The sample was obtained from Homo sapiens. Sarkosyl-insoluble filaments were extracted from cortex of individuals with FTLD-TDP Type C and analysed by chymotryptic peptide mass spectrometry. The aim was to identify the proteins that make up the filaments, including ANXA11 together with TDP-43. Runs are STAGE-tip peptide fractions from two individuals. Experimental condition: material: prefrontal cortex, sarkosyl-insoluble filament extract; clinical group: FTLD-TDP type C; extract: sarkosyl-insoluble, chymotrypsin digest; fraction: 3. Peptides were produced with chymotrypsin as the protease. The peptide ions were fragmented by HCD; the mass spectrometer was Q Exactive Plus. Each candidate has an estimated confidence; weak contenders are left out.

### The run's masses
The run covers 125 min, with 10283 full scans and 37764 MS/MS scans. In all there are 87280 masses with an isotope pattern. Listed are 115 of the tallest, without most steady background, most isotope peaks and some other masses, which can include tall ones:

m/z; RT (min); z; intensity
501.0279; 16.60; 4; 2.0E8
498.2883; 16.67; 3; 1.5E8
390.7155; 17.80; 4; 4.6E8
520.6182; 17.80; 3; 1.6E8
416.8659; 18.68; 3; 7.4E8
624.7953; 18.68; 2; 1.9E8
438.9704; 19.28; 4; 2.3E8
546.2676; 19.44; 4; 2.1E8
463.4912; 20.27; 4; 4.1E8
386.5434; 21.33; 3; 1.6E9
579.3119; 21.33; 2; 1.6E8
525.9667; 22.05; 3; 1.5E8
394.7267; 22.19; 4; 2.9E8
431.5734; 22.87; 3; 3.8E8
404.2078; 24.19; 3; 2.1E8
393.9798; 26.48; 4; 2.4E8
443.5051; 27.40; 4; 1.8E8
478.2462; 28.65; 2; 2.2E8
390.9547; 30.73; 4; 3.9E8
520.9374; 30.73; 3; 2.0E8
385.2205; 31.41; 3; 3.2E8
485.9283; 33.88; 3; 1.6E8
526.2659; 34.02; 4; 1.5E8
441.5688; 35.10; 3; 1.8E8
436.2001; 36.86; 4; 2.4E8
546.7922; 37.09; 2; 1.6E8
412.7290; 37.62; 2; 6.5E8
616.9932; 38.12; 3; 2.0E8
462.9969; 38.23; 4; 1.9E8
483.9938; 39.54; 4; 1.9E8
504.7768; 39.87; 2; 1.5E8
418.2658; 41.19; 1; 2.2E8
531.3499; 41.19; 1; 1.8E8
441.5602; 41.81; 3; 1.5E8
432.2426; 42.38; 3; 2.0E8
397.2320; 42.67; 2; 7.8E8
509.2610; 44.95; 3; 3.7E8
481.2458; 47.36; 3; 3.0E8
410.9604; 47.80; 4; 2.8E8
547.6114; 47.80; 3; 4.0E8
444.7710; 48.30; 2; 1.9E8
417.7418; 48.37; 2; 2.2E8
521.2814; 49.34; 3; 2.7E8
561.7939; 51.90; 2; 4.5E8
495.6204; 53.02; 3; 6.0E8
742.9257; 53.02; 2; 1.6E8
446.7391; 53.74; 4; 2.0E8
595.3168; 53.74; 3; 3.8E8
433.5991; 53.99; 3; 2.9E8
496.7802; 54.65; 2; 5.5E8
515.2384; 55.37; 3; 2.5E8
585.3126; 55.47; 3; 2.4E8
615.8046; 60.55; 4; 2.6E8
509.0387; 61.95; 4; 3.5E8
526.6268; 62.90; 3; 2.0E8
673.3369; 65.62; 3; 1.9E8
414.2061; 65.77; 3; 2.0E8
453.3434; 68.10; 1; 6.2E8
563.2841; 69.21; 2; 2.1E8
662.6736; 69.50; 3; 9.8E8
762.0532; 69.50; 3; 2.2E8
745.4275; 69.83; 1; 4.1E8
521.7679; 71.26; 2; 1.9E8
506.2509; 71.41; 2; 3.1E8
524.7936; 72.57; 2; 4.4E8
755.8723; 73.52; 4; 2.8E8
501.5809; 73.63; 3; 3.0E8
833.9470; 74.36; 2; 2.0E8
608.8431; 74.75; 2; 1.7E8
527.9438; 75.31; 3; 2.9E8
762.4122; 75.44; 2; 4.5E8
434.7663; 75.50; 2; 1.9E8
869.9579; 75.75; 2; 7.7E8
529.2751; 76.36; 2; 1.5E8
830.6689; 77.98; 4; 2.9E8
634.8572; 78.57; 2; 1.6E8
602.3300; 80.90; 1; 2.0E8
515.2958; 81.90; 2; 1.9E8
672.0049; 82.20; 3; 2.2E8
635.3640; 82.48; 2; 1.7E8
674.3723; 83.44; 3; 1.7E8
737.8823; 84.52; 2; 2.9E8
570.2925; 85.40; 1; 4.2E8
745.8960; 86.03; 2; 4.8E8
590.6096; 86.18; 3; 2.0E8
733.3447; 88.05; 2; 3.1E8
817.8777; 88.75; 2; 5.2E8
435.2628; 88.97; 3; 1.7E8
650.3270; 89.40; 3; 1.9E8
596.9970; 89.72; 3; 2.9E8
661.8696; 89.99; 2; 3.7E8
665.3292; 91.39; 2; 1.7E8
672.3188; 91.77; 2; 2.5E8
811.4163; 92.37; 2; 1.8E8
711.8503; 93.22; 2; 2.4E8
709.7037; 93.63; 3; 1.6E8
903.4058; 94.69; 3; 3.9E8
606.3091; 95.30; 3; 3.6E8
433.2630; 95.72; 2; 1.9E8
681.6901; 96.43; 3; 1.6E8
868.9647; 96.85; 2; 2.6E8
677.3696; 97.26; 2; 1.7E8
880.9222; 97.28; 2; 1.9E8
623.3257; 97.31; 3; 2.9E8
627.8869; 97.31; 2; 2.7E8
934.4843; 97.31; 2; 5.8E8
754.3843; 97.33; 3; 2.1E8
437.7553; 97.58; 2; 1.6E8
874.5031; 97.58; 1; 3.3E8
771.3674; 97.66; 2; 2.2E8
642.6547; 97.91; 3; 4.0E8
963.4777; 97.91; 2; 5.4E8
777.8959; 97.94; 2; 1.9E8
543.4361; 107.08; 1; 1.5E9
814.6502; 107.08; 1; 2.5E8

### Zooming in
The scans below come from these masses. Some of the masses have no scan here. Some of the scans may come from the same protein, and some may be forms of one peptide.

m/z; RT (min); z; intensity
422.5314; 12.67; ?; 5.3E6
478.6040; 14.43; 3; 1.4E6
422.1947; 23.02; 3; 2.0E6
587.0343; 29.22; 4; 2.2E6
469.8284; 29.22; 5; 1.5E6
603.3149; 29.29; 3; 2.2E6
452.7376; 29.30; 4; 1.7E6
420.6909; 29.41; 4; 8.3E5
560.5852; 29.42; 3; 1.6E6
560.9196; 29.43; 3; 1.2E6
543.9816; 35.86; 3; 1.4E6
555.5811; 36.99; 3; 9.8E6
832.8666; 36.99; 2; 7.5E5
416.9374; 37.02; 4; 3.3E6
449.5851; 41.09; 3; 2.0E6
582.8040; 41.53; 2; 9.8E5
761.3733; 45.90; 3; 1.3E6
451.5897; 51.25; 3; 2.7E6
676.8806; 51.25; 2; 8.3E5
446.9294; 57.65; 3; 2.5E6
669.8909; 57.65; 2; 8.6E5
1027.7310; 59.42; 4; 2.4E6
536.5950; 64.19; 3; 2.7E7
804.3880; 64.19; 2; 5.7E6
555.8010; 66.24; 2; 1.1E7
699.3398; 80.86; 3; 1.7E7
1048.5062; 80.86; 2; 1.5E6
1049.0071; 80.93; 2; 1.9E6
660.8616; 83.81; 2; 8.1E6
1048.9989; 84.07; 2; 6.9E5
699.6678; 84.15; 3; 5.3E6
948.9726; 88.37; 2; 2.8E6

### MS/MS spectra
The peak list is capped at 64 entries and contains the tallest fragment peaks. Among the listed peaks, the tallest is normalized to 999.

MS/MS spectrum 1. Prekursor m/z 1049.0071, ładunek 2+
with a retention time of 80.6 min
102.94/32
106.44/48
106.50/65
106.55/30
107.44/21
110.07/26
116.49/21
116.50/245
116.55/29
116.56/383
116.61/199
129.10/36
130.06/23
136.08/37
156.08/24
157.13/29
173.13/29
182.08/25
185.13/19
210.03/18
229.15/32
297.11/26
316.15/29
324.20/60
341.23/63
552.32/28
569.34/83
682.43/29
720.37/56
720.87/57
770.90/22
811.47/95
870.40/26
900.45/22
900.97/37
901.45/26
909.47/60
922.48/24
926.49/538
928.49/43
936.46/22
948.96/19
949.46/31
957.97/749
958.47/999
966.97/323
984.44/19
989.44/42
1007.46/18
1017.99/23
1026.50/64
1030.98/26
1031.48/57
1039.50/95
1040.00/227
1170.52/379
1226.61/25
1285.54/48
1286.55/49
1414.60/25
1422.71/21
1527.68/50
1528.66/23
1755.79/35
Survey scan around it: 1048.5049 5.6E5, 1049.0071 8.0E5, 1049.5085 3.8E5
Identified fragments:
| m/z | ion |
|---|---|
| 182.08 | y1 +Y |
| 297.11 | y2 +D |
| 870.40 | y8 |
| 984.44 | y9 +N |
| 1170.52 | y10 +W |
| 1285.54 | y11 +D |
| 1414.60 | y12 +E |
| 1527.68 | y13 +L |
| 1755.79 | y15 +VE |
| 185.13 | b2 +AL |
| 341.23 | b3 +R |
| 569.34 | b5 +VE |
| 682.43 | b6 +L |
| 811.47 | b7 +E |
| 926.49 | b8 +D |
| 1226.61 | b10 +WN |
| 720.37 | b12^2+ +GR |
| 770.90 | b13^2+ +T |
| 900.45 | b16^2+ +STA |
| 957.97 | b17^2+ +D |
| 324.20 | b3-NH3 |
| 552.32 | b5-NH3 |
| 909.47 | b8-NH3 |
| 1422.71 | b12-NH3 |
| 948.96 | b17-H2O^2+ |
| 949.46 | b17-NH3^2+ |
| 157.13 | a2 |
| 1039.50 | parent-H2O^2+ |
| 1040.00 | parent-NH3^2+ |
| 136.08 | imm Y |
| 720.87 | b12^2+ iso1 |
| 958.47 | b17^2+ iso1 |
| 1286.55 | y11 iso1 |
Likeliest peptide: ALRVELEDWNGRTSTADY picked at isotope +1, 0.99

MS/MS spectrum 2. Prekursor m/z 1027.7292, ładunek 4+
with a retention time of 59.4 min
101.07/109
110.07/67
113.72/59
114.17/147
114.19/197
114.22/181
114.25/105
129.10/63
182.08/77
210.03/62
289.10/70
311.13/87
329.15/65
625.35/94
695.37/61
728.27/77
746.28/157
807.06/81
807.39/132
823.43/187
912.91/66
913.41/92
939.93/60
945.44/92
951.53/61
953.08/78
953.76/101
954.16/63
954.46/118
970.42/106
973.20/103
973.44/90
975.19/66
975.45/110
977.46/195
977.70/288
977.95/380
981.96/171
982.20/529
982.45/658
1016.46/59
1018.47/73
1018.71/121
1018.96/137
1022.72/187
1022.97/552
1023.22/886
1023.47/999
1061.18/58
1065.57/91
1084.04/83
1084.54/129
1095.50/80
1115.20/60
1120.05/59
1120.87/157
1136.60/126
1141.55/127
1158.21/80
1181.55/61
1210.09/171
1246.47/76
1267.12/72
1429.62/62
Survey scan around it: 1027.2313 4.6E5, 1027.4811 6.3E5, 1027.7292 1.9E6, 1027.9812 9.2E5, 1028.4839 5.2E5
Identified fragments:
| m/z | ion |
|---|---|
| 182.08 | y1 +Y |
| 695.37 | y6 |
| 823.43 | y8 +GA |
| 951.53 | y9 +K |
| 1065.57 | y10 +N |
| 1136.60 | y11 +A |
| 625.35 | y12^2+ +I |
| 1084.04 | y20^2+ |
| 1141.55 | y21^2+ +D |
| 1210.09 | y22^2+ +H |
| 807.06 | y22^3+ |
| 954.16 | y26^3+ |
| 1120.87 | y30^3+ |
| 329.15 | b3 +EAQ |
| 746.28 | b6 +C(+57.02)QE |
| 1246.47 | b10 |
| 912.91 | b15^2+ |
| 970.42 | b16^2+ +D |
| 953.08 | b24^3+ |
| 311.13 | b3-H2O |
| 728.27 | b6-H2O |
| 1022.72 | parent-H2O^4+ |
| 1022.97 | parent-NH3^4+ |
| 101.07 | imm Q |
| 110.07 | imm H |
| 807.39 | y22^3+ iso1 |
| 913.41 | b15^2+ iso1 |
| 1023.22 | parent-NH3^4+ iso1 |
| 1023.47 | parent-NH3^4+ iso2 |
| 1084.54 | y20^2+ iso1 |
Likeliest peptide: EAQC(+57.02)QEPC(+57.02)KDTVQIHDITGKDC(+57.02)QDIANKGAKQSGLY picked at isotope +2, 0.70; alternatively EAQC(+57.02)QEPC(+57.02)KDTVQIHDITGKDC(+57.02)Q(+0.98)DIANKGAKQSGLY picked at isotope +1, 0.15

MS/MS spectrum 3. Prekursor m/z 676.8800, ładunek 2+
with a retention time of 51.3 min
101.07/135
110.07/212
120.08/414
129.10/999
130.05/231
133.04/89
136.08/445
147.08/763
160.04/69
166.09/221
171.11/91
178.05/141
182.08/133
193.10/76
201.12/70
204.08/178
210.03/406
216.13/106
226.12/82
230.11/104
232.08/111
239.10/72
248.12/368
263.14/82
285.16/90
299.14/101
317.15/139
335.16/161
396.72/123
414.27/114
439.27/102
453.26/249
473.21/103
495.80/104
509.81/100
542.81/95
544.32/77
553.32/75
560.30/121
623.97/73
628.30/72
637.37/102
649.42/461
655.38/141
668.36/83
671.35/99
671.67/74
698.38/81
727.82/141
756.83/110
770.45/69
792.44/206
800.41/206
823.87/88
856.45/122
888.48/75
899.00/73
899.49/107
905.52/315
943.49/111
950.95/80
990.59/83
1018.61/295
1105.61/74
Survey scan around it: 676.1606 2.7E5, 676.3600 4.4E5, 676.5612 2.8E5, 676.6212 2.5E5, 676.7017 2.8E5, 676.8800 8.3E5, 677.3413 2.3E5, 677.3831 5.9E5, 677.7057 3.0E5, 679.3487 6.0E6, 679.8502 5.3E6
Identified fragments:
| m/z | ion |
|---|---|
| 147.08 | y1 +Q |
| 248.12 | y2 +T |
| 335.16 | y3 +S |
| 698.38 | y6 +HLI |
| 171.11 | b2 +LG |
| 285.16 | b3 +N |
| 655.38 | b6 +EKI |
| 792.44 | b7 +H |
| 396.72 | b7^2+ |
| 905.52 | b8 +L |
| 453.26 | b8^2+ |
| 1018.61 | b9 +I |
| 509.81 | b9^2+ |
| 553.32 | b10^2+ +S |
| 130.05 | y1-NH3 |
| 230.11 | y2-H2O |
| 317.15 | y3-H2O |
| 637.37 | b6-H2O |
| 544.32 | b10-H2O^2+ |
| 101.07 | imm Q |
| 110.07 | imm H |
Likeliest peptide: LGNEKIHLISTQ, 0.99

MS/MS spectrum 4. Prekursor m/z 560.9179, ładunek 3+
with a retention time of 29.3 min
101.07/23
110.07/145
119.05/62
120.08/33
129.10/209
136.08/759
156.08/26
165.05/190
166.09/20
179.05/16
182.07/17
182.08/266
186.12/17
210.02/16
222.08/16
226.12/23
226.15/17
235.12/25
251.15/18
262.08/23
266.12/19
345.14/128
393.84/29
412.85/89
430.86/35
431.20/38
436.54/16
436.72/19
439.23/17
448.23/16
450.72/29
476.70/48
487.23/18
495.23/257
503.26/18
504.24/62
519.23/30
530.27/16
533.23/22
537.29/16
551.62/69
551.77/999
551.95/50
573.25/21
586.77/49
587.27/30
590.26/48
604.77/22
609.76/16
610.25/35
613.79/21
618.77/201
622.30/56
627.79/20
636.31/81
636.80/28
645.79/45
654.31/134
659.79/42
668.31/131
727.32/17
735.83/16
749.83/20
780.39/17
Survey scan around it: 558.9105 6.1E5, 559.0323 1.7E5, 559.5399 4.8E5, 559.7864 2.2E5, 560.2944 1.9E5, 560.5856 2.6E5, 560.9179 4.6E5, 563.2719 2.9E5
Identified fragments:
| m/z | ion |
|---|---|
| 182.08 | y1 +Y |
| 345.14 | y2 +Y |
| 645.79 | y11^2+ |
| 262.08 | b2 +M(+15.99)N |
| 476.70 | b8^2+ |
| 533.23 | b9^2+ +L |
| 590.26 | b10^2+ +N |
| 618.77 | b11^2+ +G |
| 668.31 | b12^2+ +V |
| 749.83 | b13^2+ +Y |
| 609.76 | b11-H2O^2+ |
| 610.25 | b11-NH3^2+ |
| 659.79 | b12-NH3^2+ |
| 266.12 | HAG internal |
| 110.07 | imm H |
| 136.08 | imm Y |
Likeliest peptide: M(+15.99)NKC(+57.02)HAGHLNGVYY picked at isotope +1, 0.99

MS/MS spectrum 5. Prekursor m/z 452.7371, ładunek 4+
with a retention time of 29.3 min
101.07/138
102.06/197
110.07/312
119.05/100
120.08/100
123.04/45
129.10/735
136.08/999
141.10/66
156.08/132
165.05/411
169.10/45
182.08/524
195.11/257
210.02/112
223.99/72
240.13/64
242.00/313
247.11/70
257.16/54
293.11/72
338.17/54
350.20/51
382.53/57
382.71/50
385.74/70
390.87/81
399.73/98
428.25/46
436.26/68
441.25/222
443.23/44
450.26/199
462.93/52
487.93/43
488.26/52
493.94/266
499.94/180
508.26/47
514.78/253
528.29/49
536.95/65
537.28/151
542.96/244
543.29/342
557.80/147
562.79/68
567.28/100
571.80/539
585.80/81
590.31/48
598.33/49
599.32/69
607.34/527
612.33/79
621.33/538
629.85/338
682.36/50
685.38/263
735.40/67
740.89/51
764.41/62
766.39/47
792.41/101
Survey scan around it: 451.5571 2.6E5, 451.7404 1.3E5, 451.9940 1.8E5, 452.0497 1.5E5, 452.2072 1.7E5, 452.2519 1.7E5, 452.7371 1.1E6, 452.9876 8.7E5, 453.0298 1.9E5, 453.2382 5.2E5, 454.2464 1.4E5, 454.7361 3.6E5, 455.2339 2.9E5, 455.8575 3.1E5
Identified fragments:
| m/z | ion |
|---|---|
| 182.08 | y1 +Y |
| 567.28 | y4 +KQE |
| 350.20 | b6^2+ |
| 399.73 | b7^2+ +V |
| 450.26 | b8^2+ +T |
| 514.78 | b9^2+ +E |
| 543.29 | b10^2+ +G |
| 571.80 | b11^2+ +G |
| 621.33 | b12^2+ +V |
| 685.38 | b13^2+ +K |
| 499.94 | b14^3+ +Q |
| 542.96 | b15^3+ +E |
| 293.11 | y2-H2O |
| 682.36 | b6-NH3 |
| 441.25 | b8-H2O^2+ |
| 562.79 | b11-H2O^2+ |
| 612.33 | b12-H2O^2+ |
| 740.89 | b14-NH3^2+ |
| 257.16 | KQ internal |
| 101.07 | imm Q |
| 102.06 | imm E |
| 136.08 | imm Y |
Likeliest peptide: GERRVTVTEGGVKQEY, 0.99

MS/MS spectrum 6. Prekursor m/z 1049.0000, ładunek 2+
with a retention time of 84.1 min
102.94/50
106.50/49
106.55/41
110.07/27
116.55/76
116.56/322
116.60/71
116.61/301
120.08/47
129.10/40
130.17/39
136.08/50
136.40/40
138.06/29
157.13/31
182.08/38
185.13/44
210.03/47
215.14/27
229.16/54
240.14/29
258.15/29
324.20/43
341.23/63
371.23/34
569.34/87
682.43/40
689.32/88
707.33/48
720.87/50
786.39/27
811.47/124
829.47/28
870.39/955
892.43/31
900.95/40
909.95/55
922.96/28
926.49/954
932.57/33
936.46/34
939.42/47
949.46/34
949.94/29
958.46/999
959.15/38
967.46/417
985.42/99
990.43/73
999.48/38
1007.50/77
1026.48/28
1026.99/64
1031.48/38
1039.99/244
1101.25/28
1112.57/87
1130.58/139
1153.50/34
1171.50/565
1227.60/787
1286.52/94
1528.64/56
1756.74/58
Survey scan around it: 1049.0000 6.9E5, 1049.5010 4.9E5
Identified fragments:
| m/z | ion |
|---|---|
| 182.08 | y1 +Y |
| 870.39 | y8 |
| 985.42 | y9 +N(+0.98) |
| 1171.50 | y10 +W |
| 1286.52 | y11 +D |
| 1528.64 | y13 +LE |
| 185.13 | b2 +AL |
| 341.23 | b3 +R |
| 569.34 | b5 +VE |
| 682.43 | b6 +L |
| 811.47 | b7 +E |
| 926.49 | b8 +D |
| 1112.57 | b9 +W |
| 1227.60 | b10 +N(+0.98) |
| 720.87 | b12^2+ +GR |
| 900.95 | b16^2+ |
| 958.46 | b17^2+ +D |
| 1153.50 | y10-H2O |
| 324.20 | b3-NH3 |
| 892.43 | b16-NH3^2+ |
| 949.46 | b17-H2O^2+ |
| 157.13 | a2 |
| 1039.99 | parent-H2O^2+ |
| 136.08 | imm Y |
Likeliest peptide: ALRVELEDWN(+0.98)GRTSTADY, 0.99

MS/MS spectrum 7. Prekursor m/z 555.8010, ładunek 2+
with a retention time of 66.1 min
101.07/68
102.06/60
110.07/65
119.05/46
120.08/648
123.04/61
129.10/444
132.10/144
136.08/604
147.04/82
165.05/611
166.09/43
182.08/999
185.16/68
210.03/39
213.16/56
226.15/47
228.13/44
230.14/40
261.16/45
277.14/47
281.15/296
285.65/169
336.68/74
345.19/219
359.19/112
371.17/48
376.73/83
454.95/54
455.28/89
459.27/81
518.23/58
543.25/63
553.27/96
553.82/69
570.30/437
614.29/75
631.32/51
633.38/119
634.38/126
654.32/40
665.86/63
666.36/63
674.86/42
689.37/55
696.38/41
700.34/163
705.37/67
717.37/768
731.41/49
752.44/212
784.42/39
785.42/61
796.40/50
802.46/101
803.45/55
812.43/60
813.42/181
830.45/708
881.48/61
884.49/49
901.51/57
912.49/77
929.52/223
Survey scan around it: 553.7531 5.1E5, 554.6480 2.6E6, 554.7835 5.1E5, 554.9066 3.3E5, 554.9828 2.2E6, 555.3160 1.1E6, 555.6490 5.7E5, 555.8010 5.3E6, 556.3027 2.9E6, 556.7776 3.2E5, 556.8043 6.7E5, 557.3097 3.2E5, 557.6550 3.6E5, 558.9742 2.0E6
Identified fragments:
| m/z | ion |
|---|---|
| 182.08 | y1 +Y |
| 281.15 | y2 +V |
| 570.30 | b5 |
| 285.65 | b5^2+ |
| 717.37 | b6 +F |
| 359.19 | b6^2+ |
| 830.45 | b7 +L |
| 929.52 | b8 +V |
| 553.27 | b5-NH3 |
| 277.14 | b5-NH3^2+ |
| 700.34 | b6-NH3 |
| 813.42 | b7-NH3 |
| 912.49 | b8-NH3 |
| 689.37 | a6 |
| 802.46 | a7 |
| 185.16 | LV-CO internal |
| 213.16 | LV internal |
| 261.16 | FL internal |
| 371.17 | NQQ internal |
| 518.23 | NQQF internal |
| 101.07 | imm Q |
| 120.08 | imm F |
| 136.08 | imm Y |
Likeliest peptide: KANQQFLVY, 0.99

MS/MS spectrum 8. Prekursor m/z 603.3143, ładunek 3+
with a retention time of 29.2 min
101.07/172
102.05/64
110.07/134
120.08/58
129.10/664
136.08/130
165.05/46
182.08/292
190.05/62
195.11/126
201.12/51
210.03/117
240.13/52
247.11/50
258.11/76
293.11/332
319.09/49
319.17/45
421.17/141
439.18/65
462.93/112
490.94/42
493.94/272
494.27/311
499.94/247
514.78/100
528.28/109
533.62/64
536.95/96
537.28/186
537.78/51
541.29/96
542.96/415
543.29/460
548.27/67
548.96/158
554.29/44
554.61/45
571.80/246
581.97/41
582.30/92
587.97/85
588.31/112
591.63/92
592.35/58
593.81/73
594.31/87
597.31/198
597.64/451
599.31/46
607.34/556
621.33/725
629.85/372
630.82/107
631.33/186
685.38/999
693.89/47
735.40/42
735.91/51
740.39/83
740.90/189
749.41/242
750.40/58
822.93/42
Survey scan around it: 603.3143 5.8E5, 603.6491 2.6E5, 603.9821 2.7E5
Same neutral mass as scan 5, in a different charge state and at about the same time. Recurring here: scan 5's b9^2+, b10^2+, b11^2+, b12^2+, b13^2+ and y1.
Identified fragments:
| m/z | ion |
|---|---|
| 182.08 | y1 +Y |
| 439.18 | y3 +QE |
| 541.29 | y14^3+ |
| 514.78 | b9^2+ |
| 543.29 | b10^2+ +G |
| 571.80 | b11^2+ +G |
| 621.33 | b12^2+ +V |
| 685.38 | b13^2+ +K |
| 749.41 | b14^2+ +Q |
| 293.11 | y2-H2O |
| 421.17 | y3-H2O |
| 740.90 | b14-NH3^2+ |
| 597.31 | parent-H2O^3+ |
| 597.64 | parent-NH3^3+ |
| 201.12 | VT internal |
| 258.11 | QE internal |
| 101.07 | imm Q |
| 102.05 | imm E |
| 136.08 | imm Y |
Likeliest peptide: GERRVTVTEGGVKQEY, 0.90

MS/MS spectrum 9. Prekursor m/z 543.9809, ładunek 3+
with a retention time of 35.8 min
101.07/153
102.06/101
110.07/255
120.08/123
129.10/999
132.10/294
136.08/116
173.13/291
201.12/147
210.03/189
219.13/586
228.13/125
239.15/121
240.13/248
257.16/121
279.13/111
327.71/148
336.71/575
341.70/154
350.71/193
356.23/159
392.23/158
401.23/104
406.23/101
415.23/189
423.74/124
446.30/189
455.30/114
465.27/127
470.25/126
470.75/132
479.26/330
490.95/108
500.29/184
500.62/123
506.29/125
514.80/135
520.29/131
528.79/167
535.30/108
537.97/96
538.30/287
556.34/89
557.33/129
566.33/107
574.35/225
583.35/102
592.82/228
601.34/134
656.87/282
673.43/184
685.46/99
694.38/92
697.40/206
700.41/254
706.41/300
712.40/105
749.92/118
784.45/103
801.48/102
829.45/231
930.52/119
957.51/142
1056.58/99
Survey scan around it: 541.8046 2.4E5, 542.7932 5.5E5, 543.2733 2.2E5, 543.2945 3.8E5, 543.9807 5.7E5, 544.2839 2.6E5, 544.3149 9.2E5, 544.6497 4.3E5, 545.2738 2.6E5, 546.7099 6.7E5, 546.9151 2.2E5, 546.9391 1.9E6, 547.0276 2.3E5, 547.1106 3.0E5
Identified fragments:
| m/z | ion |
|---|---|
| 132.10 | y1 +L |
| 219.13 | y2 +S |
| 446.30 | y4 +KV |
| 574.35 | y5 +Q |
| 673.43 | y6 +V |
| 801.48 | y7 +Q |
| 930.52 | y8 +E |
| 500.29 | b4 |
| 601.34 | b5 +T |
| 700.41 | b6 +V |
| 350.71 | b6^2+ |
| 829.45 | b7 +E |
| 415.23 | b7^2+ |
| 957.51 | b8 +Q |
| 479.26 | b8^2+ |
| 1056.58 | b9 +V |
| 528.79 | b9^2+ |
| 592.82 | b10^2+ +Q |
| 656.87 | b11^2+ +K |
| 706.41 | b12^2+ +V |
| 749.92 | b13^2+ +S |
| 201.12 | y2-H2O |
| 556.34 | y5-H2O |
| 557.33 | y5-NH3 |
| 784.45 | y7-NH3 |
| 341.70 | b6-H2O^2+ |
| 406.23 | b7-H2O^2+ |
| 470.25 | b8-H2O^2+ |
| 470.75 | b8-NH3^2+ |
| 520.29 | b9-NH3^2+ |
| 697.40 | b12-H2O^2+ |
| 537.97 | parent-H2O^3+ |
| 538.30 | parent-NH3^3+ |
| 228.13 | QV internal |
| 257.16 | QK internal |
| 356.23 | VQK internal |
| 455.30 | VQKV internal |
| 101.07 | imm Q |
| 102.06 | imm E |
Likeliest peptide: SKRQTVEQVQKVSL, 0.99

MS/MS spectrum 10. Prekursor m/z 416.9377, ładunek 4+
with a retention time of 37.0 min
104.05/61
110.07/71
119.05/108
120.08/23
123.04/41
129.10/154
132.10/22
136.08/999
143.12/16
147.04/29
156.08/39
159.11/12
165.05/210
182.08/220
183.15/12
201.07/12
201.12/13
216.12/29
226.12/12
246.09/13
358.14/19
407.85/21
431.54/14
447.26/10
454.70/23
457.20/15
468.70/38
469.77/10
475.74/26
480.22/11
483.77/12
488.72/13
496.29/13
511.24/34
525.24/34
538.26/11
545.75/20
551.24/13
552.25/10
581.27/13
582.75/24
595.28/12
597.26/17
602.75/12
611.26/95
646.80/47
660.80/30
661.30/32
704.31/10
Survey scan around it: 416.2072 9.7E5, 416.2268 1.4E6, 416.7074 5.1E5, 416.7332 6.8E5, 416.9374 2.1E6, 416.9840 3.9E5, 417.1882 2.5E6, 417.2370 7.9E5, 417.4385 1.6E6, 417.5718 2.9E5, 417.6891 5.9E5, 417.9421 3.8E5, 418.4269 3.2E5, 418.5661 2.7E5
Identified fragments:
| m/z | ion |
|---|---|
| 182.08 | y1 +Y |
| 246.09 | b2 +MN |
| 468.70 | b8^2+ |
| 525.24 | b9^2+ +L |
| 582.75 | b10^2+ +N(+0.98) |
| 611.26 | b11^2+ +G |
| 407.85 | b11^3+ |
| 660.80 | b12^2+ +V |
| 602.75 | b11-NH3^2+ |
| 104.05 | imm M |
| 110.07 | imm H |
| 136.08 | imm Y |
| 661.30 | b12^2+ iso1 |
Likeliest peptide: MNKC(+57.02)HAGHLN(+0.98)GVYY, 0.95

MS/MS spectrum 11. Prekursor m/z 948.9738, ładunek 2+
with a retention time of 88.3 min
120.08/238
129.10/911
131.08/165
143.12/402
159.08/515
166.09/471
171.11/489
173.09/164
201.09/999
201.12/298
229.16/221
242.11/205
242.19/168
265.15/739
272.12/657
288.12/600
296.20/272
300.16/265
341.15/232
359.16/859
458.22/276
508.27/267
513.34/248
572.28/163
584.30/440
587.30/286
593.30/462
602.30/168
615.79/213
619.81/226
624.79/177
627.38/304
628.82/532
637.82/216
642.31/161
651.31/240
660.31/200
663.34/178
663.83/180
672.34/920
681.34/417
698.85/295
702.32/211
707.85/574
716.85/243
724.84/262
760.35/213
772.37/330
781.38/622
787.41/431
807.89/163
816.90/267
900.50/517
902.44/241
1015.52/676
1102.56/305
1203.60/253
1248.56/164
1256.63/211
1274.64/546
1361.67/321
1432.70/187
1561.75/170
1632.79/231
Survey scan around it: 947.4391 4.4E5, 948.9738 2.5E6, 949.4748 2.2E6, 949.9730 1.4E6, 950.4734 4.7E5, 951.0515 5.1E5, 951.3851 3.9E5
Identified fragments:
| m/z | ion |
|---|---|
| 166.09 | y1 +F |
| 265.15 | y2 +V |
| 201.12 | b2 +IS |
| 513.34 | b5 +IKA |
| 627.38 | b6 +N |
| 787.41 | b7 +C(+57.02) |
| 900.50 | b8 +I |
| 1015.52 | b9 +D |
| 508.27 | b9^2+ |
| 1102.56 | b10 +S |
| 1203.60 | b11 +T |
| 602.30 | b11^2+ |
| 1274.64 | b12 +A |
| 637.82 | b12^2+ |
| 1361.67 | b13 +S |
| 681.34 | b13^2+ |
| 1432.70 | b14 +A |
| 716.85 | b14^2+ |
| 1561.75 | b15 +E |
| 781.38 | b15^2+ |
| 1632.79 | b16 +A |
| 816.90 | b16^2+ |
| 296.20 | b3-H2O |
| 593.30 | b11-H2O^2+ |
| 1256.63 | b12-H2O |
| 628.82 | b12-H2O^2+ |
| 672.34 | b13-H2O^2+ |
| 707.85 | b14-H2O^2+ |
| 772.37 | b15-H2O^2+ |
| 807.89 | b16-H2O^2+ |
| 131.08 | AS-CO internal |
| 143.12 | AV-CO internal |
| 159.08 | AS internal |
| 171.11 | AV internal |
| 173.09 | TA internal |
| 201.09 | AE internal |
| 242.19 | IK internal |
| 272.12 | AEA internal |
| 288.12 | SAE internal |
| 300.16 | EAV internal |
| 359.16 | ASAE internal |
| 120.08 | imm F |
Likeliest peptide: ISIKANC(+57.02)IDSTASAEAVF, 0.99

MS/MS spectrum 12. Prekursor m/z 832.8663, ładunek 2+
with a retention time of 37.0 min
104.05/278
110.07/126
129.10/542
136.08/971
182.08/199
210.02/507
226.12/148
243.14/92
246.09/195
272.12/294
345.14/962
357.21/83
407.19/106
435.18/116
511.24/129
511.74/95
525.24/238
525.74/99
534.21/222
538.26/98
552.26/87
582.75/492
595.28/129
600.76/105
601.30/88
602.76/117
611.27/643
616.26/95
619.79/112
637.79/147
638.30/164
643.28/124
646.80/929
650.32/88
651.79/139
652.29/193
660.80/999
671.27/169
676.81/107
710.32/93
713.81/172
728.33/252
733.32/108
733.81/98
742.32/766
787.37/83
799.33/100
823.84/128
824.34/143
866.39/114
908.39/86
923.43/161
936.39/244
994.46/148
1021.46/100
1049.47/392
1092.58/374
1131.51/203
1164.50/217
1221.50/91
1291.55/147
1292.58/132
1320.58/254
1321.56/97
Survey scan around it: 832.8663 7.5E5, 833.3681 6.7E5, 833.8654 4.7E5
Same neutral mass as scan 10, at another charge and at about the same time. Recurring here: that scan's b2, b9^2+, b10^2+, b11^2+, b12^2+ and y1.
Identified fragments:
| m/z | ion |
|---|---|
| 182.08 | y1 +Y |
| 345.14 | y2 +Y |
| 616.26 | y5 +N(+0.98)GV |
| 866.39 | y7 +HL |
| 923.43 | y8 +G |
| 994.46 | y9 +A |
| 1131.51 | y10 +H |
| 1291.55 | y11 +C(+57.02) |
| 710.32 | y12^2+ +K |
| 246.09 | b2 +MN |
| 534.21 | b4 +KC(+57.02) |
| 671.27 | b5 +H |
| 742.32 | b6 +A |
| 799.33 | b7 +G |
| 936.39 | b8 +H |
| 1049.47 | b9 +L |
| 525.24 | b9^2+ |
| 1164.50 | b10 +N(+0.98) |
| 582.75 | b10^2+ |
| 611.27 | b11^2+ +G |
| 1320.58 | b12 +V |
| 660.80 | b12^2+ |
| 602.76 | b11-NH3^2+ |
| 651.79 | b12-H2O^2+ |
| 652.29 | b12-NH3^2+ |
| 733.32 | b13-H2O^2+ |
| 733.81 | b13-NH3^2+ |
| 643.28 | a5 |
| 243.14 | NK internal |
| 272.12 | N(+0.98)GV internal |
| 435.18 | N(+0.98)GVY internal |
| 104.05 | imm M |
| 110.07 | imm H |
| 136.08 | imm Y |
Likeliest peptide: MNKC(+57.02)HAGHLN(+0.98)GVYY, 0.99

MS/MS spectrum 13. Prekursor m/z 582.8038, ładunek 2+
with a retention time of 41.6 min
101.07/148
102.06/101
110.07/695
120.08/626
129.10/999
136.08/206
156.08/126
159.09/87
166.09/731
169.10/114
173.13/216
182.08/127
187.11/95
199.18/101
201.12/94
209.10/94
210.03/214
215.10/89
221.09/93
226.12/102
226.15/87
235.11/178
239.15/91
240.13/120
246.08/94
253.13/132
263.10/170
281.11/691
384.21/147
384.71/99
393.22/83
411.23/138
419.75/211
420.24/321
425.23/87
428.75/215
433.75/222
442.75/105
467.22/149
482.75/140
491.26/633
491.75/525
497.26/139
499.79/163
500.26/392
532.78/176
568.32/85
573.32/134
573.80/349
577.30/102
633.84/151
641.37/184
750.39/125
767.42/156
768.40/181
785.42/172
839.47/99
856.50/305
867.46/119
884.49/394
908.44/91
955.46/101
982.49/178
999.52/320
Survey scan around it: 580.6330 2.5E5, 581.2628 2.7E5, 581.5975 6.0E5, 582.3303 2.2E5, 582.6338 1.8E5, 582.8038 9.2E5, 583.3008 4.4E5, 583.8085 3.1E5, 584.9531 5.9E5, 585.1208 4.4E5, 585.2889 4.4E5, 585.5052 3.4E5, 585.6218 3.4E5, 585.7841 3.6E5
Identified fragments:
| m/z | ion |
|---|---|
| 166.09 | y1 +F |
| 281.11 | y2 +D |
| 908.44 | y8 |
| 641.37 | b5 |
| 785.42 | b7 +GS |
| 393.22 | b7^2+ |
| 884.49 | b8 +V |
| 442.75 | b8^2+ |
| 999.52 | b9 +D |
| 500.26 | b9^2+ |
| 263.10 | y2-H2O |
| 239.15 | b2-H2O |
| 240.13 | b2-NH3 |
| 767.42 | b7-H2O |
| 768.40 | b7-NH3 |
| 384.21 | b7-H2O^2+ |
| 384.71 | b7-NH3^2+ |
| 867.46 | b8-NH3 |
| 433.75 | b8-H2O^2+ |
| 982.49 | b9-NH3 |
| 491.26 | b9-H2O^2+ |
| 491.75 | b9-NH3^2+ |
| 101.07 | a1 |
| 856.50 | a8 |
| 573.80 | parent-H2O^2+ |
| 169.10 | SV-H2O internal |
| 187.11 | SV internal |
| 215.10 | VD internal |
| 120.08 | imm F |
Likeliest peptide: QKRLDGSVDF, 0.99

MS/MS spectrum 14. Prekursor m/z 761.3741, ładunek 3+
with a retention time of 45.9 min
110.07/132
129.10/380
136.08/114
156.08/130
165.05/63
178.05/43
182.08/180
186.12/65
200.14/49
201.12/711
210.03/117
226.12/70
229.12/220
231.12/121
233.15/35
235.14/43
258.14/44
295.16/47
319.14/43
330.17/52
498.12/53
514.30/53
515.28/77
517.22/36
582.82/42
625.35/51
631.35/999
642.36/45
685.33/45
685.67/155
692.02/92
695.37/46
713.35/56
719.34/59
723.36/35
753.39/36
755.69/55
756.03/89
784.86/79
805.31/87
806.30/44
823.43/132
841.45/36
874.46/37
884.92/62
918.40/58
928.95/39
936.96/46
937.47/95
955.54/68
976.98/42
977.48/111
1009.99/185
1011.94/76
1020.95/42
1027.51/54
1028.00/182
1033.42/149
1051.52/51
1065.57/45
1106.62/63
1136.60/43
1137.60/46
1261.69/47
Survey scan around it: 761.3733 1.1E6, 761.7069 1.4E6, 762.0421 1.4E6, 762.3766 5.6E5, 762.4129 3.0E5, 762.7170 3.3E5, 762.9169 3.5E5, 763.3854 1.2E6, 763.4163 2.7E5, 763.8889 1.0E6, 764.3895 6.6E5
Identified fragments:
| m/z | ion |
|---|---|
| 182.08 | y1 +Y |
| 295.16 | y2 +L |
| 695.37 | y6 |
| 823.43 | y8 +GA |
| 1065.57 | y10 +NK |
| 1136.60 | y11 +A |
| 625.35 | y12^2+ +I |
| 976.98 | y18^2+ |
| 1027.51 | y19^2+ +T |
| 685.33 | y19^3+ |
| 229.12 | b2 +DI |
| 330.17 | b3 +T |
| 515.28 | b5 +GK |
| 258.14 | b5^2+ |
| 918.40 | b8 +DC(+57.02)Q |
| 1033.42 | b9 +D |
| 517.22 | b9^2+ |
| 201.12 | a2 |
| 755.69 | parent-NH3^3+ |
| 136.08 | imm Y |
| 756.03 | parent-NH3^3+ iso1 |
| 1137.60 | y11 iso1 |
Likeliest peptide: DITGKDC(+57.02)QDIANKGAKQSGLY, 0.99

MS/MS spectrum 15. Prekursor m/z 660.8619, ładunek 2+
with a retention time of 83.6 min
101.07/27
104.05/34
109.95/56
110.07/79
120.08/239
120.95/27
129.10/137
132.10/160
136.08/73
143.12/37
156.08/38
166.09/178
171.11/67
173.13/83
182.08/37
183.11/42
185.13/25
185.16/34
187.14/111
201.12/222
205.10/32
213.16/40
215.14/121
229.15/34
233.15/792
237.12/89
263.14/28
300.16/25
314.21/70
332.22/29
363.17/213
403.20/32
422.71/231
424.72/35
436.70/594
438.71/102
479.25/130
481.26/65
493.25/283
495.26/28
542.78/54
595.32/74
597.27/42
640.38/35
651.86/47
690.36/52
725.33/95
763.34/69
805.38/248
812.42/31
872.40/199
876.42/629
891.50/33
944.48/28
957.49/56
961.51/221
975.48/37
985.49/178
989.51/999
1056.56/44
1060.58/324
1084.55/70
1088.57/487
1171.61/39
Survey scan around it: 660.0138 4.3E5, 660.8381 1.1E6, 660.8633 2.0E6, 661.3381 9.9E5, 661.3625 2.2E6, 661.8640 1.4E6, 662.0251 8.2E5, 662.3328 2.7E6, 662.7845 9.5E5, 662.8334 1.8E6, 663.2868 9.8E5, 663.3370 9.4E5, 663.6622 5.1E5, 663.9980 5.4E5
Identified fragments:
| m/z | ion |
|---|---|
| 132.10 | y1 +L |
| 233.15 | y2 +T |
| 332.22 | y3 +V |
| 690.36 | b6 |
| 805.38 | b7 +D |
| 403.20 | b7^2+ |
| 876.42 | b8 +A |
| 438.71 | b8^2+ |
| 989.51 | b9 +L |
| 495.26 | b9^2+ |
| 1088.57 | b10 +V |
| 595.32 | b11^2+ +T |
| 215.14 | y2-H2O |
| 314.21 | y3-H2O |
| 1171.61 | b11-H2O |
| 961.51 | a9 |
| 1060.58 | a10 |
| 651.86 | parent-H2O^2+ |
| 173.13 | VT-CO internal |
| 183.11 | VT-H2O internal |
| 185.13 | AL internal |
| 185.16 | LV-CO internal |
| 201.12 | VT internal |
| 213.16 | LV internal |
| 300.16 | DAL internal |
| 136.08 | imm Y |
Likeliest peptide: IYRGAEDALVTL, 0.99

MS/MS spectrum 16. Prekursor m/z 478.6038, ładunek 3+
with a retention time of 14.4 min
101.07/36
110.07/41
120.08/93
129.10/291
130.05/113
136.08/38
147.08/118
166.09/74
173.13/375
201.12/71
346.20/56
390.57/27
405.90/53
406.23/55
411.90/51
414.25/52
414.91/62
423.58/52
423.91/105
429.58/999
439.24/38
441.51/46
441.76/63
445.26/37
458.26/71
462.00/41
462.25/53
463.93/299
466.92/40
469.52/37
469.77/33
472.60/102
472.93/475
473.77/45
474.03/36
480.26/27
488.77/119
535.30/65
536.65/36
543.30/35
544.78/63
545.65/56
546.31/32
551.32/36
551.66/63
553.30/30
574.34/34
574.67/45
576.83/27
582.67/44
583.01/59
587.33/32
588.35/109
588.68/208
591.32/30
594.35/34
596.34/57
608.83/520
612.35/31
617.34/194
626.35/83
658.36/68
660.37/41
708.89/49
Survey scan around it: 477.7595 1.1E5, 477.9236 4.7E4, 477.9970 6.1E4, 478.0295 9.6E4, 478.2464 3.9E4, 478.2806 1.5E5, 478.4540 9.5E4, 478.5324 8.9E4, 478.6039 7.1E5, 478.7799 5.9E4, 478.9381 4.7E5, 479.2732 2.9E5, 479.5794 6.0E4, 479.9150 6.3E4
Identified fragments:
| m/z | ion |
|---|---|
| 166.09 | y1 +F |
| 535.30 | y5 |
| 346.20 | y6^2+ +R |
| 488.77 | y8^2+ +RE |
| 553.30 | y9^2+ +E |
| 617.34 | y10^2+ +K |
| 411.90 | y10^3+ |
| 201.12 | b2 +TV |
| 458.26 | b4 +KE |
| 480.26 | y8-NH3^2+ |
| 544.78 | y9-NH3^2+ |
| 608.83 | y10-NH3^2+ |
| 658.36 | y11-NH3^2+ |
| 626.35 | b11-NH3^2+ |
| 173.13 | a2 |
| 472.60 | parent-H2O^3+ |
| 472.93 | parent-NH3^3+ |
| 414.25 | KER internal |
| 120.08 | imm F |
Likeliest peptide: TVKERERARAAF, 0.99

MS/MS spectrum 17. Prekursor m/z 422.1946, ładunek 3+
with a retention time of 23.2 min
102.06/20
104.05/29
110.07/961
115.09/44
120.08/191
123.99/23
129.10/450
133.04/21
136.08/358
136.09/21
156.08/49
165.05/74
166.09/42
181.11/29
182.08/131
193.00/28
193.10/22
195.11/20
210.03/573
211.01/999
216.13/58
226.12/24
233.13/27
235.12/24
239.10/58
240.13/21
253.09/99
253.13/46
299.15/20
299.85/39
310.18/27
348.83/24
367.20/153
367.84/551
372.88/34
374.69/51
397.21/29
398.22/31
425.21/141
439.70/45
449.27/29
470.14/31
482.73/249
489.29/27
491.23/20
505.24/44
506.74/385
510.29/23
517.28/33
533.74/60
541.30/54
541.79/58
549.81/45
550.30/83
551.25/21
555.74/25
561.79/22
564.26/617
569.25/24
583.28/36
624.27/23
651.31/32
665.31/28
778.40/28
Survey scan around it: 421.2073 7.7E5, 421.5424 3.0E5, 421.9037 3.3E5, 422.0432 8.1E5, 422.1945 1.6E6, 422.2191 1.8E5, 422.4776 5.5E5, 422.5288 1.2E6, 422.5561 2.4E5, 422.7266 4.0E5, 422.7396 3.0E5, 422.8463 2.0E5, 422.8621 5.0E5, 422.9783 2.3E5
Identified fragments:
| m/z | ion |
|---|---|
| 182.08 | y1 +Y |
| 239.10 | y2 +G |
| 398.22 | y6^2+ |
| 506.74 | y8^2+ +GC(+57.02) |
| 564.26 | y9^2+ +D |
| 253.09 | b2 +HD |
| 470.14 | b4 +GC(+57.02) |
| 665.31 | y5-NH3 |
| 778.40 | y6-NH3 |
| 555.74 | y9-NH3^2+ |
| 439.70 | b7-NH3^2+ |
| 533.74 | b9-NH3^2+ |
| 104.05 | imm M |
| 110.07 | imm H |
| 133.04 | imm C(cam) |
| 136.08 | imm Y |
Likeliest peptide: HDGC(+57.02)LRRMGY, 0.95

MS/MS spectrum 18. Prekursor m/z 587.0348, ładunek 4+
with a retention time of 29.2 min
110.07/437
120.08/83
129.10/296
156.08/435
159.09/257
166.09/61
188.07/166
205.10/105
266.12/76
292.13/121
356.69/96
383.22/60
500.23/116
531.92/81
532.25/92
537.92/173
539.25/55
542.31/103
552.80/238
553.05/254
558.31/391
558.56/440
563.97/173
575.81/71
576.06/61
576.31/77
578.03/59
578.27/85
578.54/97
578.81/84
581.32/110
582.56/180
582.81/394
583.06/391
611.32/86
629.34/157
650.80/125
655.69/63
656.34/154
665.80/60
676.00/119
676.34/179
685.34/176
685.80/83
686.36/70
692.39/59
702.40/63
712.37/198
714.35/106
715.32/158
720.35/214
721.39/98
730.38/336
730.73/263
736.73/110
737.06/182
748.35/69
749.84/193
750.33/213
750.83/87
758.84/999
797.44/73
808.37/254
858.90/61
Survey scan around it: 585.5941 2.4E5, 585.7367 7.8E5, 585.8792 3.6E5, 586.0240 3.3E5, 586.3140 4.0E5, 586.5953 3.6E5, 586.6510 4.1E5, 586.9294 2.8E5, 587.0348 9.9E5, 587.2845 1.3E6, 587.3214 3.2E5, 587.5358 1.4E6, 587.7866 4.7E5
Identified fragments:
| m/z | ion |
|---|---|
| 205.10 | y1 +W |
| 292.13 | y2 +S |
| 650.80 | y10^2+ |
| 715.32 | y11^2+ +E |
| 758.84 | y12^2+ +S |
| 808.37 | y13^2+ +V |
| 539.25 | y13^3+ |
| 858.90 | y14^2+ +T |
| 542.31 | b6 |
| 629.34 | b7 +S |
| 730.38 | b8 +T |
| 685.34 | b19^3+ |
| 714.35 | b20^3+ +S |
| 749.84 | y12-H2O^2+ |
| 611.32 | b7-H2O |
| 712.37 | b8-H2O |
| 356.69 | b8-H2O^2+ |
| 110.07 | imm H |
| 159.09 | imm W |
| 750.33 | y12-H2O^2+ iso1 |
Likeliest peptide: LARGSGSTVSEAEC(+57.02)RRAQHSW, 0.90

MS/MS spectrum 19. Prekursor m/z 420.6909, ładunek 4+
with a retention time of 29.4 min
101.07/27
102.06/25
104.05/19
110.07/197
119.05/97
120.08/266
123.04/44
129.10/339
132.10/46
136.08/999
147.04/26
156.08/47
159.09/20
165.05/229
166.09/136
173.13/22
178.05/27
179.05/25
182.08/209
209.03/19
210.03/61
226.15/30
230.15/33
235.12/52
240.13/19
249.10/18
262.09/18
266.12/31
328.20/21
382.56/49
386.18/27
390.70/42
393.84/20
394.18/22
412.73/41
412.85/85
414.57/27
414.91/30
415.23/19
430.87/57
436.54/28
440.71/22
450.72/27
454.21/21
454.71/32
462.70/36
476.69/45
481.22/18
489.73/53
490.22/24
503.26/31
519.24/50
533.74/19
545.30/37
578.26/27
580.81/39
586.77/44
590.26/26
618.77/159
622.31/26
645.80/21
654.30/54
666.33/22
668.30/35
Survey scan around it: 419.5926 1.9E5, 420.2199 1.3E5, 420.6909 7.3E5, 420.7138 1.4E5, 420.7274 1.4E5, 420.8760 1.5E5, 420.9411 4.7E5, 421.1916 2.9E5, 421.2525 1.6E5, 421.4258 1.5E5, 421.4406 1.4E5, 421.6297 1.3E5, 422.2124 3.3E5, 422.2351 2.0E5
Compared with scan 10, this peptide measures about 15.01 Da heavier. Shared peaks include scan 10's y1. Shifted by that mass, divided by the ion's charge: scan 10's b10^2+ to 590.26, b11^2+ to 618.77, b11^3+ to 412.85, b12^2+ to 668.30.
Identified fragments:
| m/z | ion |
|---|---|
| 182.08 | y1 +Y |
| 430.87 | y11^3+ |
| 262.09 | b2 +M(+15.99)N |
| 476.69 | b8^2+ |
| 590.26 | b10^2+ +LN |
| 393.84 | b10^3+ |
| 618.77 | b11^2+ +G |
| 412.85 | b11^3+ |
| 668.30 | b12^2+ +V |
| 266.12 | HAG internal |
| 104.05 | imm M |
| 110.07 | imm H |
| 136.08 | imm Y |
| 394.18 | b10^3+ iso1 |
Likeliest peptide: M(+15.99)NKC(+57.02)HAGHLNGVYY, 0.99

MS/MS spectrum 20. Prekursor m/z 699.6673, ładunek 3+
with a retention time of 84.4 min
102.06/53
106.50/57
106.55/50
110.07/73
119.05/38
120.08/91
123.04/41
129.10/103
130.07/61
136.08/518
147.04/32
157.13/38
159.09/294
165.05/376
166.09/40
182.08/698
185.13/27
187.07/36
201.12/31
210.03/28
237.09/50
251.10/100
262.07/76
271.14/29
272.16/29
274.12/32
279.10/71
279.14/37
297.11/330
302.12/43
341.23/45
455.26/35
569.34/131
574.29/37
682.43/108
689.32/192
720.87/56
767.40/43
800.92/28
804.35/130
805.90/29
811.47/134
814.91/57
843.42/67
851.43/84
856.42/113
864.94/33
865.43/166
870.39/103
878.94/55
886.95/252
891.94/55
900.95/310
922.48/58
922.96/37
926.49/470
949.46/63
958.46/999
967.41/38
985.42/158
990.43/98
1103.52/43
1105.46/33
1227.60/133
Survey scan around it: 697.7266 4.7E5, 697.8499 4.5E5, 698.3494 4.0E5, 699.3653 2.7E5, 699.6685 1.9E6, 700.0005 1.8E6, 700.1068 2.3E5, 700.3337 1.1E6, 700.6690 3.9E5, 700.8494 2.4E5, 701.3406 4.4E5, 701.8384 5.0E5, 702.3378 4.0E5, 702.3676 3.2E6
The same neutral mass as scan 6, in a different charge state and at about the same time. Shared peaks include scan 6's b8, b10, b12^2+, b16^2+, b17^2+, y1, y8 and y9.
Identified fragments:
| m/z | ion |
|---|---|
| 182.08 | y1 +Y |
| 297.11 | y2 +D |
| 870.39 | y8 |
| 985.42 | y9 +N(+0.98) |
| 185.13 | b2 +AL |
| 341.23 | b3 +R |
| 569.34 | b5 +VE |
| 682.43 | b6 +L |
| 811.47 | b7 +E |
| 926.49 | b8 +D |
| 1227.60 | b10 +WN(+0.98) |
| 720.87 | b12^2+ +GR |
| 814.91 | b14^2+ +TS |
| 865.43 | b15^2+ +T |
| 900.95 | b16^2+ +A |
| 958.46 | b17^2+ +D |
| 279.10 | y2-H2O |
| 967.41 | y9-H2O |
| 805.90 | b14-H2O^2+ |
| 856.42 | b15-H2O^2+ |
| 891.94 | b16-H2O^2+ |
| 949.46 | b17-H2O^2+ |
| 157.13 | a2 |
| 187.07 | AD internal |
| 274.12 | DW-CO internal |
| 302.12 | DW internal |
| 102.06 | imm E |
| 136.08 | imm Y |
| 159.09 | imm W |
Likeliest peptide: ALRVELEDWN(+0.98)GRTSTADY, 0.99

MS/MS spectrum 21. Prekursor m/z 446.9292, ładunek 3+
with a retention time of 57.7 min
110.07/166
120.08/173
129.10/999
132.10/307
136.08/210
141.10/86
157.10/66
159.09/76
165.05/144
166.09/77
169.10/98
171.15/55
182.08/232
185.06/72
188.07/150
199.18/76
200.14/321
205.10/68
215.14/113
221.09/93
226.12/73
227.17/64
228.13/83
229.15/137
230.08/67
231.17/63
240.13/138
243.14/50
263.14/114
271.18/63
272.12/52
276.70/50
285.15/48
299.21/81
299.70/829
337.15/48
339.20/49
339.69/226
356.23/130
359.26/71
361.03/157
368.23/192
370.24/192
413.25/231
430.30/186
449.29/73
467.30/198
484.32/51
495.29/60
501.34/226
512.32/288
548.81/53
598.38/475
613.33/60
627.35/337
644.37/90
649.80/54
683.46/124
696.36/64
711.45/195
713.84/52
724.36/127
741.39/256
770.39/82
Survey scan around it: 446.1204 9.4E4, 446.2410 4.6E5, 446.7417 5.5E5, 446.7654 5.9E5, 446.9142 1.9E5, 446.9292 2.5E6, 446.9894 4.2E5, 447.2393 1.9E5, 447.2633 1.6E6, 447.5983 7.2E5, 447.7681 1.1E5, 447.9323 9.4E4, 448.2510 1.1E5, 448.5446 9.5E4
Identified fragments:
| m/z | ion |
|---|---|
| 132.10 | y1 +L |
| 231.17 | y2 +V |
| 359.26 | y3 +K |
| 430.30 | y4 +A |
| 501.34 | y5 +A |
| 299.70 | y6^2+ +P |
| 243.14 | b2 +KN |
| 356.23 | b3 +I |
| 413.25 | b4 +G |
| 512.32 | b5 +V |
| 627.35 | b6 +D |
| 741.39 | b7 +N |
| 226.12 | b2-NH3 |
| 339.20 | b3-NH3 |
| 495.29 | b5-NH3 |
| 724.36 | b7-NH3 |
| 484.32 | a5 |
| 240.13 | PAA internal |
| 271.18 | AAK internal |
| 272.12 | GVD internal |
| 285.15 | NIG internal |
| 299.21 | AKV internal |
| 368.23 | PAAK internal |
| 370.24 | AAKV internal |
| 467.30 | PAAKV internal |
Likeliest peptide: KNIGVDNPAAKVL, 0.99

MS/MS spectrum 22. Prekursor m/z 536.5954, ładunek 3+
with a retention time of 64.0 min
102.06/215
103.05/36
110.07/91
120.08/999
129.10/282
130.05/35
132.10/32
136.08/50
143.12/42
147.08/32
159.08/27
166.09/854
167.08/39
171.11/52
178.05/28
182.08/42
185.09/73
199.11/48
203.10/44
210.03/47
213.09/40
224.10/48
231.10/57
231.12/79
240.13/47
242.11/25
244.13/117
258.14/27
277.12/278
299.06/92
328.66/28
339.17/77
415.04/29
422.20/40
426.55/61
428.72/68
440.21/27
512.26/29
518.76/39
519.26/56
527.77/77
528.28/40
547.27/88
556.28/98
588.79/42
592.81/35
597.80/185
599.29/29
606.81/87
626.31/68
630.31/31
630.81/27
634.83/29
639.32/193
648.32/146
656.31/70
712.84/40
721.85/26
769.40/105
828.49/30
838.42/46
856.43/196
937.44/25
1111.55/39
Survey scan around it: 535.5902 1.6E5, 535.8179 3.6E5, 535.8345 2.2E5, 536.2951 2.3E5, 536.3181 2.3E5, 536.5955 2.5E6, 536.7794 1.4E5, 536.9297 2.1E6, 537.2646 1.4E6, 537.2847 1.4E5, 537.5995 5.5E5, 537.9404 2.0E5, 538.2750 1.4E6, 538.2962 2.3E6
Identified fragments:
| m/z | ion |
|---|---|
| 166.09 | y1 +F |
| 258.14 | b2 +KE |
| 519.26 | b5 +GFG |
| 656.31 | b6 +H |
| 328.66 | b6^2+ |
| 769.40 | b7 +L |
| 856.43 | b8 +S |
| 428.72 | b8^2+ |
| 527.77 | b10^2+ +PT |
| 1111.55 | b11 +G |
| 556.28 | b11^2+ |
| 606.81 | b12^2+ +T |
| 721.85 | b14^2+ +TE |
| 277.12 | y2-H2O |
| 240.13 | b2-H2O |
| 838.42 | b8-H2O |
| 518.76 | b10-H2O^2+ |
| 547.27 | b11-H2O^2+ |
| 597.80 | b12-H2O^2+ |
| 648.32 | b13-H2O^2+ |
| 712.84 | b14-H2O^2+ |
| 159.08 | TG internal |
| 167.08 | SP-H2O internal |
| 171.11 | PT-CO internal |
| 185.09 | SP internal |
| 199.11 | PT internal |
| 203.10 | TT internal |
| 213.09 | TE-H2O internal |
| 231.10 | TE internal |
| 102.06 | imm E |
| 110.07 | imm H |
| 120.08 | imm F |
Likeliest peptide: KEGFGHLSPTGTTEF, 0.99

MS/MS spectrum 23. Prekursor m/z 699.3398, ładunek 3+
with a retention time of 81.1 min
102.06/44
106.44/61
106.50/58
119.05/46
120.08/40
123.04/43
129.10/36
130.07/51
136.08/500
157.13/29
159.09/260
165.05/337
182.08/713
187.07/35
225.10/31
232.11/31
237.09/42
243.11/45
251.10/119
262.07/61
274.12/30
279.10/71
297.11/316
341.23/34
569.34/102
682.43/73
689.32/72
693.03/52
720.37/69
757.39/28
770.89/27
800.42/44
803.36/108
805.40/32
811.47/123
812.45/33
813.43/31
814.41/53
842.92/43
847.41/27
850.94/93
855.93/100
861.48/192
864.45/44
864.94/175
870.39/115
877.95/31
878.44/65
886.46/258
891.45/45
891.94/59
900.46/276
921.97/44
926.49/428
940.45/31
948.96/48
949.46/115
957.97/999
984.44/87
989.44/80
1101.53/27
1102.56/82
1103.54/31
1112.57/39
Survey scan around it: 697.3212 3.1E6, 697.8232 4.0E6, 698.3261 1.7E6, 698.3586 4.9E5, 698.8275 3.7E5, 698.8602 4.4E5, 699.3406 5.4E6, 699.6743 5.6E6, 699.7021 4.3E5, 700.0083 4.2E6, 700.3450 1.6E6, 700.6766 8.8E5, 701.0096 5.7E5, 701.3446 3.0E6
Relative to scan 20, this peptide measures about 0.98 Da lighter. Shared peaks include that scan's b3, b5, b6, b7, b8, y1, y2 and y8. Moved by the same mass, divided by the ion's charge: that scan's b12^2+ to 720.37, b14^2+ to 814.41, b15^2+ to 864.94, b16^2+ to 900.46, b17^2+ to 957.97.
Identified fragments:
| m/z | ion |
|---|---|
| 182.08 | y1 +Y |
| 297.11 | y2 +D |
| 870.39 | y8 |
| 984.44 | y9 +N |
| 341.23 | b3 +ALR |
| 569.34 | b5 +VE |
| 682.43 | b6 +L |
| 811.47 | b7 +E |
| 926.49 | b8 +D |
| 1112.57 | b9 +W |
| 720.37 | b12^2+ +NGR |
| 770.89 | b13^2+ +T |
| 814.41 | b14^2+ +S |
| 864.94 | b15^2+ +T |
| 900.46 | b16^2+ +A |
| 957.97 | b17^2+ +D |
| 279.10 | y2-H2O |
| 805.40 | b14-H2O^2+ |
| 855.93 | b15-H2O^2+ |
| 891.45 | b16-H2O^2+ |
| 891.94 | b16-NH3^2+ |
| 948.96 | b17-H2O^2+ |
| 949.46 | b17-NH3^2+ |
| 157.13 | a2 |
| 187.07 | AD internal |
| 102.06 | imm E |
| 136.08 | imm Y |
| 159.09 | imm W |
Likeliest peptide: ALRVELEDWNGRTSTADY, 0.99

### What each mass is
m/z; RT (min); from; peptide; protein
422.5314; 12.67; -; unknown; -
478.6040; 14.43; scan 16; TVKERERARAAF; PHF24
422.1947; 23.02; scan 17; HDGC(+57.02)LRRMGY; PHF24
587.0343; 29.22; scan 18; LARGSGSTVSEAEC(+57.02)RRAQHSW; PHF24
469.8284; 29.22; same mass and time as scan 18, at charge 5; LARGSGSTVSEAEC(+57.02)RRAQHSW; PHF24
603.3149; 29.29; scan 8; GERRVTVTEGGVKQEY; FBLL1
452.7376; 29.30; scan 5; GERRVTVTEGGVKQEY; FBLL1
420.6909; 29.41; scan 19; M(+15.99)NKC(+57.02)HAGHLNGVYY; FGG
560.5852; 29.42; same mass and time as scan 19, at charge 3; M(+15.99)NKC(+57.02)HAGHLNGVYY; FGG
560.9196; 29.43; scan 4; M(+15.99)NKC(+57.02)HAGHLNGVYY picked at isotope +1; FGG
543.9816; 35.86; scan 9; SKRQTVEQVQKVSL; PHF24
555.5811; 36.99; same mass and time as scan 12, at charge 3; MNKC(+57.02)HAGHLN(+0.98)GVYY; FGG
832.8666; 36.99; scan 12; MNKC(+57.02)HAGHLN(+0.98)GVYY; FGG
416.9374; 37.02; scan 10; MNKC(+57.02)HAGHLN(+0.98)GVYY; FGG
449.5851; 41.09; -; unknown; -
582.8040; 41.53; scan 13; QKRLDGSVDF; FGG
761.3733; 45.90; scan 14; DITGKDC(+57.02)QDIANKGAKQSGLY; FGG
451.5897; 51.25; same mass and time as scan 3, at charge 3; LGNEKIHLISTQ; FGG
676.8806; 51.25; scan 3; LGNEKIHLISTQ; FGG
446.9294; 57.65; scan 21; KNIGVDNPAAKVL; CCT2
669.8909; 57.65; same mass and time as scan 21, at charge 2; KNIGVDNPAAKVL; CCT2
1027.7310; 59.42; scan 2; EAQC(+57.02)QEPC(+57.02)KDTVQIHDITGKDC(+57.02)QDIANKGAKQSGLY picked at isotope +2 (uncertain); FGG
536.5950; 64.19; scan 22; KEGFGHLSPTGTTEF; FGG
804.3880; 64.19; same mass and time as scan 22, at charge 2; KEGFGHLSPTGTTEF; FGG
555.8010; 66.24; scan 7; KANQQFLVY; FGG
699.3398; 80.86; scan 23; ALRVELEDWNGRTSTADY; FGG
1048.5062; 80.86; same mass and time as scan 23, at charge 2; ALRVELEDWNGRTSTADY; FGG
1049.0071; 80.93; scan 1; ALRVELEDWNGRTSTADY picked at isotope +1; FGG
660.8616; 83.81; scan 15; IYRGAEDALVTL; FBLL1
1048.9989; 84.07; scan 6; ALRVELEDWN(+0.98)GRTSTADY; FGG
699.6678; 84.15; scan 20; ALRVELEDWN(+0.98)GRTSTADY; FGG
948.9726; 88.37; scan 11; ISIKANC(+57.02)IDSTASAEAVF; FBLL1 (or a close relative)

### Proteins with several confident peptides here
- Scans 1, 2, 3, 4, 6, 7, 10, 12, 13, 14, 19, 20, 22 and 23: 8 peptides of Fibrinogen gamma chain (FGG, P02679). These scans cover residues 158-193, 199-207, 221-230, 238-252, 254-265, 271-288 and 362-375 of its 453 residues.
- Scans 5, 8, 11 and 15: 3 peptides of RNA 2'-O-methyltransferase FBLL1 (FBLL1, A6NHQ2). These scans cover residues 110-121, 131-146 and 274-291 of its 334 residues. 1 of the peptides could also come from a close relative.
- Scans 9, 16, 17 and 18: 4 peptides of PHD finger protein 24 (PHF24, Q9UPV7). These scans cover residues 6-19, 155-164 and 291-323 of its 400 residues.